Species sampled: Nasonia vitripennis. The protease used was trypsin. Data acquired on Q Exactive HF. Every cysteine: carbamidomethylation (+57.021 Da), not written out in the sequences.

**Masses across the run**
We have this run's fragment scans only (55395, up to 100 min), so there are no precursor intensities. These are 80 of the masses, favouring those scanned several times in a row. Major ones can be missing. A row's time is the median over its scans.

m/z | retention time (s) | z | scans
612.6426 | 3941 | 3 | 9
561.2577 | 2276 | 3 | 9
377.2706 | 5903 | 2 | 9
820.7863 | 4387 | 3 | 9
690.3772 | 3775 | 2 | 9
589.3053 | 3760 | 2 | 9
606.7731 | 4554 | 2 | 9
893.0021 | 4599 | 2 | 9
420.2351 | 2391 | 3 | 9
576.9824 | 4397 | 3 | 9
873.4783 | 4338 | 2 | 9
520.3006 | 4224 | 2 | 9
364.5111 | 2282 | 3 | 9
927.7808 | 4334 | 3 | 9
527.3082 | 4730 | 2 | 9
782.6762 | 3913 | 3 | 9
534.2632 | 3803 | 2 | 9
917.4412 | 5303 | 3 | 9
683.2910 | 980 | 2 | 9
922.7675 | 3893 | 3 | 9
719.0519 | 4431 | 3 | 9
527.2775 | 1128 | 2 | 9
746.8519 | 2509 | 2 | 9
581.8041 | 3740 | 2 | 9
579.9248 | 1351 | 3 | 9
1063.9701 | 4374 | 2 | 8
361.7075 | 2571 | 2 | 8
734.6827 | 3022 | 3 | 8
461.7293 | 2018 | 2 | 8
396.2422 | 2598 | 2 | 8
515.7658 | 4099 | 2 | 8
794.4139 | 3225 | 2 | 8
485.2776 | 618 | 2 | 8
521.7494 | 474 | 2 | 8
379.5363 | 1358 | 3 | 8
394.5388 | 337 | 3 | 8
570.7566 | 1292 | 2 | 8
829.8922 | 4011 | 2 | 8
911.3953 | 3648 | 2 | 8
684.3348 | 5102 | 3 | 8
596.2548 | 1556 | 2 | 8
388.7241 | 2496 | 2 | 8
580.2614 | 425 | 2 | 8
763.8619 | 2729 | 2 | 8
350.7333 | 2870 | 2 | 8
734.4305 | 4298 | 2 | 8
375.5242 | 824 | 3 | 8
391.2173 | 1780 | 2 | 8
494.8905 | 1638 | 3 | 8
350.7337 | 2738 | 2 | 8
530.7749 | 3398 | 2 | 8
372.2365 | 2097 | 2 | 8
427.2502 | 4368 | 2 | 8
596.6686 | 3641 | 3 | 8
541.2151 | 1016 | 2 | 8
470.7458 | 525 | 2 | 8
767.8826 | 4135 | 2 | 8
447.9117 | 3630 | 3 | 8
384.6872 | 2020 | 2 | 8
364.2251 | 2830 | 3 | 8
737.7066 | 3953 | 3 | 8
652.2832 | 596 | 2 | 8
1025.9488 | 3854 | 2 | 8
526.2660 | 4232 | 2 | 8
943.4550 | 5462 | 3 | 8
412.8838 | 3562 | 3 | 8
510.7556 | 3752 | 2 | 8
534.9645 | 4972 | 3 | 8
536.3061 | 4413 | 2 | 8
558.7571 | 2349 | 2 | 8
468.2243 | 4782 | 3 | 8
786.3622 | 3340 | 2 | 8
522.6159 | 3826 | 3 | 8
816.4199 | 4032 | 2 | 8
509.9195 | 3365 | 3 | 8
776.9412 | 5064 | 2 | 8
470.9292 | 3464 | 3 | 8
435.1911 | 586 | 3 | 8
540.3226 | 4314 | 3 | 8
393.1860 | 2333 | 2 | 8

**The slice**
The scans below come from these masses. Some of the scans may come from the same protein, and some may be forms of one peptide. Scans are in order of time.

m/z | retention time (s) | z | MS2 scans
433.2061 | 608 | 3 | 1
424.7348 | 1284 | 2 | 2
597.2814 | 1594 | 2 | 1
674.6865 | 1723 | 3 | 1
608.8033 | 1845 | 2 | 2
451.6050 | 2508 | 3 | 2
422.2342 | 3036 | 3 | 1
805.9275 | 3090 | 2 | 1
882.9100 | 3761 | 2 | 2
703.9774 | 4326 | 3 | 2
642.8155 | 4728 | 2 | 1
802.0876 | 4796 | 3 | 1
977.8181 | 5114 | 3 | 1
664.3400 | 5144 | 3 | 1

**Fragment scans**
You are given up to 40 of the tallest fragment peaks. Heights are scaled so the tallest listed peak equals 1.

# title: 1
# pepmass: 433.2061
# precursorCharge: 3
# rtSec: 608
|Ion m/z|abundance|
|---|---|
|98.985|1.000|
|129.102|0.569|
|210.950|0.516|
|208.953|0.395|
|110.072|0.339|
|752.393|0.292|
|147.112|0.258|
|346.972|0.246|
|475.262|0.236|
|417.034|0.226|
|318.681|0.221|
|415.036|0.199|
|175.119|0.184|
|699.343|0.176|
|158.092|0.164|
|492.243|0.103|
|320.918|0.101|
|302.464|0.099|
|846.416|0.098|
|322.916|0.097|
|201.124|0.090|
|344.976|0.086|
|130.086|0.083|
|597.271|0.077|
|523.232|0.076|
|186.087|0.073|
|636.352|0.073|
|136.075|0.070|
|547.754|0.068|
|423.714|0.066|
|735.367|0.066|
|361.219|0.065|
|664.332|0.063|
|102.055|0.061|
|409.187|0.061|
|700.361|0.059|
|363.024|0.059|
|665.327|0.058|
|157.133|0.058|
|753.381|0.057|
Ranked matches:
1. NAEHFSHNSVR, very strong
Protein: Serine/threonine-protein phosphatase (100118015, A0A7M7IWT6)
Annotation: imm H 110.072; y4 475.262; y1 175.119; a2 158.092; y8(2+) 492.243; y7 846.416; b2 186.087; y9-H2O(2+) 547.754; y7(2+) 423.714; y3 361.219; imm E 102.055

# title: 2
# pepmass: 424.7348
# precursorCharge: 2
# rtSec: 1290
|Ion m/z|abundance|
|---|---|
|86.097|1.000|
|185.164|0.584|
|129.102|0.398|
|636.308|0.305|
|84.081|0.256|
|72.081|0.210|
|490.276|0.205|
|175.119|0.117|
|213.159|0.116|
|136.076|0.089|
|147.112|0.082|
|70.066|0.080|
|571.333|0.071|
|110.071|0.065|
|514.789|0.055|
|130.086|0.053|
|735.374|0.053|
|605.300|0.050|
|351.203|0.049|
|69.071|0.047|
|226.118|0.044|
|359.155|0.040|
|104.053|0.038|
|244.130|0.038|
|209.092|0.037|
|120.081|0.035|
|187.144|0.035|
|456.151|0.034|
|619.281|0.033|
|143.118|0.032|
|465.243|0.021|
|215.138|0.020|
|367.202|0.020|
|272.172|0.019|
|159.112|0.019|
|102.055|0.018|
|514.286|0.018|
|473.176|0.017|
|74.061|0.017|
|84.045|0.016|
Ranked matches:
1. IVGNNGFK, very strong
Protein: Protein Skeletor (A0A7M7QIP1)
Annotation: imm L/I 86.097; a2 185.164; y1-H2O 129.102; y6 636.308; imm K-NH3 84.081; imm V 72.081; b2 213.159; y1 147.112; y1-NH3 130.086; y7 735.374; y3 351.203; imm F 120.081; y6-NH3 619.281; y4 465.243; b4-NH3 367.202

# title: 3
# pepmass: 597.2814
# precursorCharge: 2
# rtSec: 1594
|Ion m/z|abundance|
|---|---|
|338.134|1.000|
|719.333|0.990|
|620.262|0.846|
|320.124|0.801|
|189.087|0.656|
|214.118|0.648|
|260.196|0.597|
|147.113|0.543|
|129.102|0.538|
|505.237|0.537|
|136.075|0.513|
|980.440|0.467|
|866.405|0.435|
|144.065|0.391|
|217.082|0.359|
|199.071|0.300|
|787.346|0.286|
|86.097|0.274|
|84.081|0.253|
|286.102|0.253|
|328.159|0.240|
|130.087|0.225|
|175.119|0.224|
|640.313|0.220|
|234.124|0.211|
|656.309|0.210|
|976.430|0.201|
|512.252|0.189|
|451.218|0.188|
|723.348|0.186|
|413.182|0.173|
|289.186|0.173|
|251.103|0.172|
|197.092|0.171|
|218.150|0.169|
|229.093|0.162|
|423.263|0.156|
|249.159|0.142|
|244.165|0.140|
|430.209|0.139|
Ranked matches:
1. VNNFVDSNER, very strong
Protein: Eukaryotic translation initiation factor 3 subunit C (A0A7M7QF20)
Annotation: y6 719.333; y5 620.262; b2 214.118; y4 505.237; y8 980.440; y7 866.405; b3 328.159; y1 175.119; b2-NH3 197.092

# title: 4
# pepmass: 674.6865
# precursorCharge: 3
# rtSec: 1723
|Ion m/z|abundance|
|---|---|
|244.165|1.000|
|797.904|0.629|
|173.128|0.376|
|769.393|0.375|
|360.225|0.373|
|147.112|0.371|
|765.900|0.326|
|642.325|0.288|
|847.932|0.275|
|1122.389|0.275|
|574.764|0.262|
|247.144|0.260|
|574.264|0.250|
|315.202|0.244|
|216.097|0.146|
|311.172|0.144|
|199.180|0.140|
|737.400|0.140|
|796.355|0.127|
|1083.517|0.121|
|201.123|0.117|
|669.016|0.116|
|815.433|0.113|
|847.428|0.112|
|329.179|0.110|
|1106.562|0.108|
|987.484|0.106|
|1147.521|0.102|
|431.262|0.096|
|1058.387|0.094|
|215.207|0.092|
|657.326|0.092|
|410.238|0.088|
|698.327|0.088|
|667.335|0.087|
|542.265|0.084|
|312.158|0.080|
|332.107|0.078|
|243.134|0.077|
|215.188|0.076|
Ranked matches:
1. QSLVGPPESM(ox)REHVVAAAK, strong
Protein: Eukaryotic translation initiation factor 3 subunit C (A0A7M7QF20)
Annotation: y15(2+) 797.904; y14(2+) 769.393; y4 360.225; y1 147.112; y15-CH4SO(2+) 765.900; b2 216.097; b3-H2O 311.172; y2-NH3 201.123; p-NH3(3+) 669.016; y16-CH4SO(2+) 815.433; y16(2+) 847.428; b3 329.179; b4-H2O 410.238; b3-NH3 312.158

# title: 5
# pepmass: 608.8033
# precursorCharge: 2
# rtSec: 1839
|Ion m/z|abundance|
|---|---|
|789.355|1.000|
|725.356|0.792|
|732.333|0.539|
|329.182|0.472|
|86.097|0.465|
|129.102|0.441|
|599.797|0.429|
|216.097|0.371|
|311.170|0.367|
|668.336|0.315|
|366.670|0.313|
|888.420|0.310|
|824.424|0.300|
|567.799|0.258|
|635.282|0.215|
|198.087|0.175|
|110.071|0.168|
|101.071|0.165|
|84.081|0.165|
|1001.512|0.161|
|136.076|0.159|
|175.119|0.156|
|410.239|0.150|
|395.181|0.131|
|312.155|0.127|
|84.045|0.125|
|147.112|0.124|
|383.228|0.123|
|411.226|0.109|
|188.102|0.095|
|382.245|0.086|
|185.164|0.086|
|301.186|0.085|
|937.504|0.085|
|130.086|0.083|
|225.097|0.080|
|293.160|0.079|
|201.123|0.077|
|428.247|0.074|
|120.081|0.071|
Relative to scan 4, the neutral mass is about 805.45 Da lighter. Shared peaks include scan 4's b2 and b3. Shifted by that mass, divided by the ion's charge: that scan's y14(2+) to 366.670 (y6(2+) here), y15(2+) to 395.181 (y7(2+) here).
Ranked matches:
1. QSLVGPPESM(ox)R, very strong
Protein: Eukaryotic translation initiation factor 3 subunit C (A0A7M7QF20)
Annotation: y7 789.355; y7-CH4SO 725.356; y6 732.333; b3 329.182; imm L/I 86.097; p-H2O(2+) 599.797; b2 216.097; b3-H2O 311.170; y6-CH4SO 668.336; y6(2+) 366.670; y8 888.420; y8-CH4SO 824.424; y5 635.282; b2-H2O 198.087; a1 101.071; y9 1001.512; y1 175.119; b4-H2O 410.239; y7(2+) 395.181; b3-NH3 312.155; imm E-H2O 84.045; b4-NH3 411.226; a2 188.102; a3 301.186; y9-CH4SO 937.504; SL internal 201.123; b4 428.247

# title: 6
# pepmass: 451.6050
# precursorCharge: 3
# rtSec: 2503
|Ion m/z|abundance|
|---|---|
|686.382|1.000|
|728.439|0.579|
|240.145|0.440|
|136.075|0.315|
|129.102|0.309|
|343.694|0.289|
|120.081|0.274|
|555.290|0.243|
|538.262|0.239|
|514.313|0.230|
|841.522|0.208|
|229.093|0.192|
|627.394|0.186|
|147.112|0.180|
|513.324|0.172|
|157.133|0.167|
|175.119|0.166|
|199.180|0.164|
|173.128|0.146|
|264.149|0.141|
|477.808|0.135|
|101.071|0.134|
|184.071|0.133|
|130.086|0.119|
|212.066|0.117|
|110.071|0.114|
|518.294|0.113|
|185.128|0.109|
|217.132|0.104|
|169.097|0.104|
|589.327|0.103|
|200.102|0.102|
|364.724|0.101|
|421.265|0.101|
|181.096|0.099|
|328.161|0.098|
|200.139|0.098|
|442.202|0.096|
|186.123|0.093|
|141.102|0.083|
Ranked matches:
1. NNVALITLNRPK, very strong
Protein: Probable enoyl-CoA hydratase, mitochondrial (A0A7M7PYG9)
Annotation: y6 728.439; y1-H2O 129.102; y4 514.313; y7 841.522; b2 229.093; y5 627.394; y1 147.112; y9(2+) 513.324; y8(2+) 477.808; y1-NH3 130.086; b2-NH3 212.066; y6(2+) 364.724; y7(2+) 421.265; b3 328.161
Probable second peptide in the scan: GAAQNIIPAATGAAK, 3+, precursor 451.92. Ions: b3 200.102; b5 442.202; y6 518.294; b6 555.290; y7 589.327; y8 686.382

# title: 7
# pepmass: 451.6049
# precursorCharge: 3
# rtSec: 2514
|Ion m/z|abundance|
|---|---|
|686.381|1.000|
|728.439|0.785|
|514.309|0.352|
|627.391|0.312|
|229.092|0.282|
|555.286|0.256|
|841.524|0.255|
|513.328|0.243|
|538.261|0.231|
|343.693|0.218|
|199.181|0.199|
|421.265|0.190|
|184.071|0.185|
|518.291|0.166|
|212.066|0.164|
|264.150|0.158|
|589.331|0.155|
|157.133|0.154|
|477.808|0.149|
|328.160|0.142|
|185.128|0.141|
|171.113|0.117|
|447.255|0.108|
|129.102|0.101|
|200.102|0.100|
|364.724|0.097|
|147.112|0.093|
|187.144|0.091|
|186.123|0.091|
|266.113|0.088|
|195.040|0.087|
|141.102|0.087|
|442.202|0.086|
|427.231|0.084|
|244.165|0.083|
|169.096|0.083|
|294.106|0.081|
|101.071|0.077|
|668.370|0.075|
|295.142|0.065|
Same precursor as scan 6 and at about the same time. Recurring here: scan 6's y4, y5, y6, y6(2+), y7, y7(2+), y8(2+) and y9(2+).
Ranked matches:
1. NNVALITLNRPK, very strong
Protein: Probable enoyl-CoA hydratase, mitochondrial (A0A7M7PYG9)
Annotation: y6 728.439; y4 514.309; y5 627.391; b2 229.092; y7 841.524; y9(2+) 513.328; y7(2+) 421.265; b2-NH3 212.066; AL-CO internal 157.133; y8(2+) 477.808; b3 328.160; AL internal 185.128; VA internal 171.113; y1-H2O 129.102; y6(2+) 364.724; y1 147.112; y2 244.165
Probable second peptide in the scan: GAAQNIIPAATGAAK, 3+, precursor 451.92. Ions: b3 200.102; b5 442.202; y5 447.255; y6 518.291; b6 555.286; y7 589.331; b7 668.370; y8 686.381

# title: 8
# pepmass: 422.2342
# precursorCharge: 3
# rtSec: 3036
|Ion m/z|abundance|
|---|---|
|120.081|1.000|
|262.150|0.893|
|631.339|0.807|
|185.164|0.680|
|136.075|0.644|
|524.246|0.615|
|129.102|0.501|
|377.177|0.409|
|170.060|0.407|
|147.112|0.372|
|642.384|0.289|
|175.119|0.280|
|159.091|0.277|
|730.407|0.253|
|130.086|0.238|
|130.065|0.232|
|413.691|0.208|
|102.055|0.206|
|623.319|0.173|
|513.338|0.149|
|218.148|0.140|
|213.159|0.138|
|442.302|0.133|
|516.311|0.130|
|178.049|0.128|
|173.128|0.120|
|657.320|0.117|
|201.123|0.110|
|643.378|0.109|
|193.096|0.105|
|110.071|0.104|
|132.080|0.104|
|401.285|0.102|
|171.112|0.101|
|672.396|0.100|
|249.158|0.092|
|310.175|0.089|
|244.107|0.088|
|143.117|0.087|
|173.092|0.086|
Ranked matches:
1. KLTVAEVFDSR, very strong
Protein: Serine/threonine-protein phosphatase (100118015, A0A7M7IWT6)
Annotation: imm F 120.081; y2 262.150; y4 524.246; y3 377.177; b6 642.384; y1 175.119; imm E 102.055; y5 623.319; b5 513.338; b4 442.302
Probable second peptide in the scan: LVDDLIR, 2+, precursor 422.25. Ions: b2 213.159; y3 401.285; y4 516.311; y5 631.339; y6 730.407

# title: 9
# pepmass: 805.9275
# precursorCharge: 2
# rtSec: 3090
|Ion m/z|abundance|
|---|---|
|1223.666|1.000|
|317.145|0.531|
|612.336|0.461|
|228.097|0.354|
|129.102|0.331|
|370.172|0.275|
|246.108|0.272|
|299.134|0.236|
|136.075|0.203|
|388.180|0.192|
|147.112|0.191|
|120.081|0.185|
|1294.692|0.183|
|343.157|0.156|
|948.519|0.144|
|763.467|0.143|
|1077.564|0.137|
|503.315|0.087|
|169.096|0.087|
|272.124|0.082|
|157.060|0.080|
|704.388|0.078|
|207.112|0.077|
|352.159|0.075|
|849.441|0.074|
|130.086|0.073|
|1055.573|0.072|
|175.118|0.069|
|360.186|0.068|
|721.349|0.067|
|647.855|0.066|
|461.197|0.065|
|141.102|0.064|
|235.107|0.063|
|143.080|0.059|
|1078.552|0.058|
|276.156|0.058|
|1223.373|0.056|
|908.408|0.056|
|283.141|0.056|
Ranked matches:
1. SSAAAPAYEFIKVEK, very strong
Protein: Probable enoyl-CoA hydratase, mitochondrial (A0A7M7PYG9)
Annotation: y10 1223.666; b4 317.145; y10(2+) 612.336; b3-H2O 228.097; y1-H2O 129.102; b5-H2O 370.172; b3 246.108; b4-H2O 299.134; imm Y 136.075; b5 388.180; y1 147.112; imm F 120.081; y11 1294.692; y6 763.467; y4 503.315; AP internal 169.096; b2-H2O 157.060; AY-CO internal 207.112; y1-NH3 130.086; y8 1055.573; a5 360.186; PAYEFI internal 721.349; y11(2+) 647.855; AP-CO internal 141.102; AY internal 235.107; AA internal 143.080; y2 276.156

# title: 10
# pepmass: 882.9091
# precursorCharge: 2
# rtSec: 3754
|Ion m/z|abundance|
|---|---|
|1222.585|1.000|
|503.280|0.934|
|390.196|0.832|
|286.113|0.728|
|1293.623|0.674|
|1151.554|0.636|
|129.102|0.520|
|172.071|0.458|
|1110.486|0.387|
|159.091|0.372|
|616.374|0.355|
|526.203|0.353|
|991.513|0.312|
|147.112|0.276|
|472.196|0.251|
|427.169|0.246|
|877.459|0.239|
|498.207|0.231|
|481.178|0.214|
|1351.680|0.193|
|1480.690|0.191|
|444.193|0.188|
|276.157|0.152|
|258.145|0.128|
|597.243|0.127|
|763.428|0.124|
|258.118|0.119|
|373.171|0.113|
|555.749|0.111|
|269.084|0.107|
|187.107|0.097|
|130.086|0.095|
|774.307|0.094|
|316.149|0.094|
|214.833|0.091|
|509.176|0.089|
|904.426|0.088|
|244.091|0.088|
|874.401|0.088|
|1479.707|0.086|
Ranked matches:
1. NGNWAACNNFIINEK, very strong
Protein: Eukaryotic translation initiation factor 3 subunit C (A0A7M7QF20)
Annotation: y10 1222.585; y4 503.280; y3 390.196; b3 286.113; y11 1293.623; y9 1151.554; y1-H2O 129.102; b2 172.071; imm W 159.091; y5 616.374; b5-NH3 526.203; y8 991.513; y1 147.112; b4 472.196; y2 276.157; y2-H2O 258.145; b6-NH3 597.243; y6 763.428; a3 258.118; y3-NH3 373.171; b3-NH3 269.084; y1-NH3 130.086; b7 774.307; NE internal 244.091; p-NH3(2+) 874.401; y12 1479.707

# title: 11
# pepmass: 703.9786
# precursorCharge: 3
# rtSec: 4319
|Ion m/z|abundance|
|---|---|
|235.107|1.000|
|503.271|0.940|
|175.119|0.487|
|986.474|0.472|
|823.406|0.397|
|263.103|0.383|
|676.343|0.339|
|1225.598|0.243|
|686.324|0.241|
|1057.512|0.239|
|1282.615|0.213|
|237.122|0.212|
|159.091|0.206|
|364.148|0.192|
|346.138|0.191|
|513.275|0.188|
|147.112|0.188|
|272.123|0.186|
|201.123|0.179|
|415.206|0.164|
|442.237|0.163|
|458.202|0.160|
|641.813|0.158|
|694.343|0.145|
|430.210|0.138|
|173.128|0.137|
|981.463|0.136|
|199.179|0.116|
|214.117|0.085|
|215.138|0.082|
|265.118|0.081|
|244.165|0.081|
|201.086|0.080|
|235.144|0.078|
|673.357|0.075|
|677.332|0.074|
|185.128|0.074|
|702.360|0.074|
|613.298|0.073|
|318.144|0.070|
Ranked matches:
1. DFTYDGEGPAAYFYAGHTK, very strong
Protein: Protein Skeletor (A0A7M7QIP1)
Annotation: a2 235.107; y8 986.474; y7 823.406; b2 263.103; y6 676.343; y11 1225.598; y9 1057.512; y12 1282.615; TY-CO internal 237.122; b3 364.148; b3-H2O 346.138; y5 513.275; y1 147.112; y4 442.237; y12(2+) 641.813; TY internal 265.118; y11(2+) 613.298

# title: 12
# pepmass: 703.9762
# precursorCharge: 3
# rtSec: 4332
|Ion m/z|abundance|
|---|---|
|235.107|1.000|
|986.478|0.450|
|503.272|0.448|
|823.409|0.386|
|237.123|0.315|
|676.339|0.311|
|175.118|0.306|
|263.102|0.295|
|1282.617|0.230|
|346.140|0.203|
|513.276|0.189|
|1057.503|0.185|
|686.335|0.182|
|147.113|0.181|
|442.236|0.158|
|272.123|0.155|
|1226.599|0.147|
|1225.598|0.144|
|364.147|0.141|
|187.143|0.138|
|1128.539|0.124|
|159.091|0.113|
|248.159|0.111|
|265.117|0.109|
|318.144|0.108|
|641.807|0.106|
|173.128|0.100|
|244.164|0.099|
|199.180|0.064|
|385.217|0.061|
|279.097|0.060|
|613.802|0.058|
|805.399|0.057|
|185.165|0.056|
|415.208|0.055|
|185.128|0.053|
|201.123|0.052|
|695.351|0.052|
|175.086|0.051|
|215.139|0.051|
The same precursor as scan 11 and at about the same time. Shared peaks include scan 11's y5, y6, y7, y8, y9, y11, y12 and y12(2+).
Ranked matches:
1. DFTYDGEGPAAYFYAGHTK, very strong
Protein: Protein Skeletor (A0A7M7QIP1)
Annotation: a2 235.107; y8 986.478; y7 823.409; TY-CO internal 237.123; y6 676.339; b2 263.102; y12 1282.617; b3-H2O 346.140; y5 513.276; y9 1057.503; y1 147.113; y4 442.236; y11+i 1226.599; y11 1225.598; b3 364.147; y10 1128.539; y2 248.159; TY internal 265.117; y12(2+) 641.807; y3 385.217; YD internal 279.097; y7-H2O 805.399

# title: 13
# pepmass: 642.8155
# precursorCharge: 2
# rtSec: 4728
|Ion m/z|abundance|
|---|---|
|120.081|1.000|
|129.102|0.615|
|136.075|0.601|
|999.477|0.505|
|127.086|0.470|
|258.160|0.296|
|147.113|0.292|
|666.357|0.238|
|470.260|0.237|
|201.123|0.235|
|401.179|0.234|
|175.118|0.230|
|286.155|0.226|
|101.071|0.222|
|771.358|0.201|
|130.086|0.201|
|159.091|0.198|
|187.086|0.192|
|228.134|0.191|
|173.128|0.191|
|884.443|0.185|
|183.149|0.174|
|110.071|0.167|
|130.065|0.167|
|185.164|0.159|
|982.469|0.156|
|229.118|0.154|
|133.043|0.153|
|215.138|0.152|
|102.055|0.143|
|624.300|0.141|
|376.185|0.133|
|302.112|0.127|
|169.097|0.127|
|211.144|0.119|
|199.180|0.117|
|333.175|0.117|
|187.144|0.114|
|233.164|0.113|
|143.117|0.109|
Ranked matches:
1. VWDLFYQADK, very strong
Protein: Eukaryotic translation initiation factor 3 subunit C (A0A7M7QF20)
Annotation: imm F 120.081; y1-H2O 129.102; imm Y 136.075; y8 999.477; a2 258.160; y1 147.113; DL-CO internal 201.123; b3 401.179; b2 286.155; imm Q 101.071; y6 771.358; y1-NH3 130.086; imm W 159.091; y7 884.443; y8-NH3 982.469; DL internal 229.118; y5 624.300; DLF internal 376.185; WD internal 302.112; y3 333.175

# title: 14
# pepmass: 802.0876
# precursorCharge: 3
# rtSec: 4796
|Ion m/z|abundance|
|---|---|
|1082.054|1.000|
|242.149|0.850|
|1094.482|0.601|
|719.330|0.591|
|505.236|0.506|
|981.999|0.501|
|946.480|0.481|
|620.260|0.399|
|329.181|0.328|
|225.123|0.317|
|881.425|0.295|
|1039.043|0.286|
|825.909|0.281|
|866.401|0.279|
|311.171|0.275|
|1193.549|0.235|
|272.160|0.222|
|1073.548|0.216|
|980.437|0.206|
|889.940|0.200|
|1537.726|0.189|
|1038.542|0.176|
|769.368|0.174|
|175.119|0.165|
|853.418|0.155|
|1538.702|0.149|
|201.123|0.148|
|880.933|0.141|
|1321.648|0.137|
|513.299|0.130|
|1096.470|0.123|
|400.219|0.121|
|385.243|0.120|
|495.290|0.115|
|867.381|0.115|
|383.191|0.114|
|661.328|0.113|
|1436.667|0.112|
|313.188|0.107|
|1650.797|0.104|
Relative to scan 3, this peptide measures about 1210.69 Da heavier. Recurring here: scan 3's y1, y4, y5, y6, y7 and y8.
Ranked matches:
1. LQSLALQLTDKVNNFVDSNER, very strong
Protein: Eukaryotic translation initiation factor 3 subunit C (A0A7M7QF20)
Annotation: y19(2+) 1082.054; b2 242.149; y9 1094.482; y6 719.330; y4 505.236; y17(2+) 981.999; y16(2+) 946.480; y5 620.260; b3 329.181; b2-NH3 225.123; y15-NH3(2+) 881.425; y18(2+)+i 1039.043; y14(2+) 825.909; y7 866.401; b3-H2O 311.171; y10 1193.549; SLA internal 272.160; y19-NH3(2+) 1073.548; y8 980.437; y15(2+) 889.940; y13 1537.726; y18(2+) 1038.542; y13(2+) 769.368; y1 175.119; SL internal 201.123; y15-H2O(2+) 880.933; y11 1321.648; b5 513.299; QSLA internal 400.219; SLAL internal 385.243; b5-H2O 495.290; y11(2+) 661.328; y12 1436.667; ALQ internal 313.188; y14 1650.797

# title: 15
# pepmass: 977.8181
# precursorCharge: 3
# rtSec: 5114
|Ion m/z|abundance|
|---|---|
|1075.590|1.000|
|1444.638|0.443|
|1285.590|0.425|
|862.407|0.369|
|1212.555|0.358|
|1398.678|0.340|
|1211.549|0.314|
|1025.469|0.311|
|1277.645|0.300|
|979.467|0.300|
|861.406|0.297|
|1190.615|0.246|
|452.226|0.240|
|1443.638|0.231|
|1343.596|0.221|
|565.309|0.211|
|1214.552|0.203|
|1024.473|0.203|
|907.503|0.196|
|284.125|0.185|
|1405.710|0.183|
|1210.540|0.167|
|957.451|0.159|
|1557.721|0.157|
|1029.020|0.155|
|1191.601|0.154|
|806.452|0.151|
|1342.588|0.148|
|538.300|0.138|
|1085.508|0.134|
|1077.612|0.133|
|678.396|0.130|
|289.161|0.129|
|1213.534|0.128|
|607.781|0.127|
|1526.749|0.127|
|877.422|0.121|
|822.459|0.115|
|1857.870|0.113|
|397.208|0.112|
Ranked matches:
1. DLMLM(ox)SHLQEAIQQSDPATQILYNR, moderate
2. DLM(ox)LMSHLQEAIQQSDPATQILYNR, very weak
Positional isomers that this scan does not fully resolve.
Protein: Eukaryotic translation initiation factor 3 subunit C (A0A7M7QF20)
Annotation (best match): y9 1075.590; b11 1285.590; b15-H2O(2+) 862.407; b12 1398.678; y11 1277.645; y10 1190.615; y3 452.226; y4 565.309; b10 1214.552; y7 907.503; DPA internal 284.125; y12 1405.710; b8 957.451; y6 806.452; y9(2+) 538.300; b9 1085.508; y5 678.396; y2 289.161; b10(2+) 607.781; b13 1526.749

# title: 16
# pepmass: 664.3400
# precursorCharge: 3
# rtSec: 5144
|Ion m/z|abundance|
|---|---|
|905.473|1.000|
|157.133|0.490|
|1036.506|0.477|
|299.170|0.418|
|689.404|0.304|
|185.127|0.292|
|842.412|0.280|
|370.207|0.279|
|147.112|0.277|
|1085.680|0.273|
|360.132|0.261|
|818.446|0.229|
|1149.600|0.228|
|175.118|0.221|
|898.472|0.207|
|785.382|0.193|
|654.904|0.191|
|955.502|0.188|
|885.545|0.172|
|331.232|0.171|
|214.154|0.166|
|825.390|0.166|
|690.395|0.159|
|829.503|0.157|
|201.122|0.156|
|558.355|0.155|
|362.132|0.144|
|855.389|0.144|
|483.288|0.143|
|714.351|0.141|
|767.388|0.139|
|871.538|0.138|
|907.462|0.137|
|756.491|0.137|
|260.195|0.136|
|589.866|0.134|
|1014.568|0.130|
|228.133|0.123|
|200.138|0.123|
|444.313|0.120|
Ranked matches:
1. ALNALCAQLMSEMNLAIK, very strong
Protein: Probable enoyl-CoA hydratase, mitochondrial (A0A7M7PYG9)
Annotation: y8 905.473; a2 157.133; y9 1036.506; b3 299.170; y6 689.404; b2 185.127; b8 842.412; b4 370.207; y1 147.112; CAQ internal 360.132; y7 818.446; y10 1149.600; b9 955.502; y3 331.232; y4-NH3(2+) 214.154; b8-NH3 825.390; y5 558.355; b5 483.288; b7 714.351; y2 260.195; LN internal 228.133; LN-CO internal 200.138; y4 444.313

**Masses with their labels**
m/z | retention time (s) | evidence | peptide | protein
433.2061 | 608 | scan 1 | NAEHFSHNSVR | Serine/threonine-protein phosphatase (A0A7M7IWT6)
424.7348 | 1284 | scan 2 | IVGNNGFK | Protein Skeletor (A0A7M7QIP1)
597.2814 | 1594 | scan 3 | VNNFVDSNER | Eukaryotic translation initiation factor 3 subunit C (A0A7M7QF20)
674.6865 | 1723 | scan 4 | QSLVGPPESM(ox)REHVVAAAK | Eukaryotic translation initiation factor 3 subunit C (A0A7M7QF20)
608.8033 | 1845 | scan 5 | QSLVGPPESM(ox)R | Eukaryotic translation initiation factor 3 subunit C (A0A7M7QF20)
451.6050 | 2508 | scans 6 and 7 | NNVALITLNRPK | Probable enoyl-CoA hydratase, mitochondrial (A0A7M7PYG9)
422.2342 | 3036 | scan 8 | KLTVAEVFDSR | Serine/threonine-protein phosphatase (A0A7M7IWT6)
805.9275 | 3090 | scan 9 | SSAAAPAYEFIKVEK | Probable enoyl-CoA hydratase, mitochondrial (A0A7M7PYG9)
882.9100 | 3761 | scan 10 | NGNWAACNNFIINEK | Eukaryotic translation initiation factor 3 subunit C (A0A7M7QF20)
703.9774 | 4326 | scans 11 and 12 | DFTYDGEGPAAYFYAGHTK | Protein Skeletor (A0A7M7QIP1)
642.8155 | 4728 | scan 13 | VWDLFYQADK | Eukaryotic translation initiation factor 3 subunit C (A0A7M7QF20)
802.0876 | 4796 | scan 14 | LQSLALQLTDKVNNFVDSNER | Eukaryotic translation initiation factor 3 subunit C (A0A7M7QF20)
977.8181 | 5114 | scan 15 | DLMLM(ox)SHLQEAIQQSDPATQILYNR (site uncertain) | Eukaryotic translation initiation factor 3 subunit C (A0A7M7QF20)
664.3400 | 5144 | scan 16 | ALNALCAQLMSEMNLAIK | Probable enoyl-CoA hydratase, mitochondrial (A0A7M7PYG9)

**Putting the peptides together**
- Scans 1 and 8: 2 peptides of Serine/threonine-protein phosphatase (100118015, A0A7M7IWT6). These scans cover residues 26-36 and 243-253 of its 536 residues.
- Scans 2, 11 and 12: 2 peptides of Protein Skeletor (A0A7M7QIP1). These scans cover residues 67-93 of its 738 residues.
- Scans 3, 4, 5, 10, 13, 14 and 15: 7 peptides of Eukaryotic translation initiation factor 3 subunit C (A0A7M7QF20). These scans cover residues 551-575, 688-706, 710-724, 729-738 and 816-836 of its 886 residues.
- Scans 6, 7, 9 and 16: 3 peptides of Probable enoyl-CoA hydratase, mitochondrial (A0A7M7PYG9). These scans cover residues 29-43 and 48-77 of its 293 residues.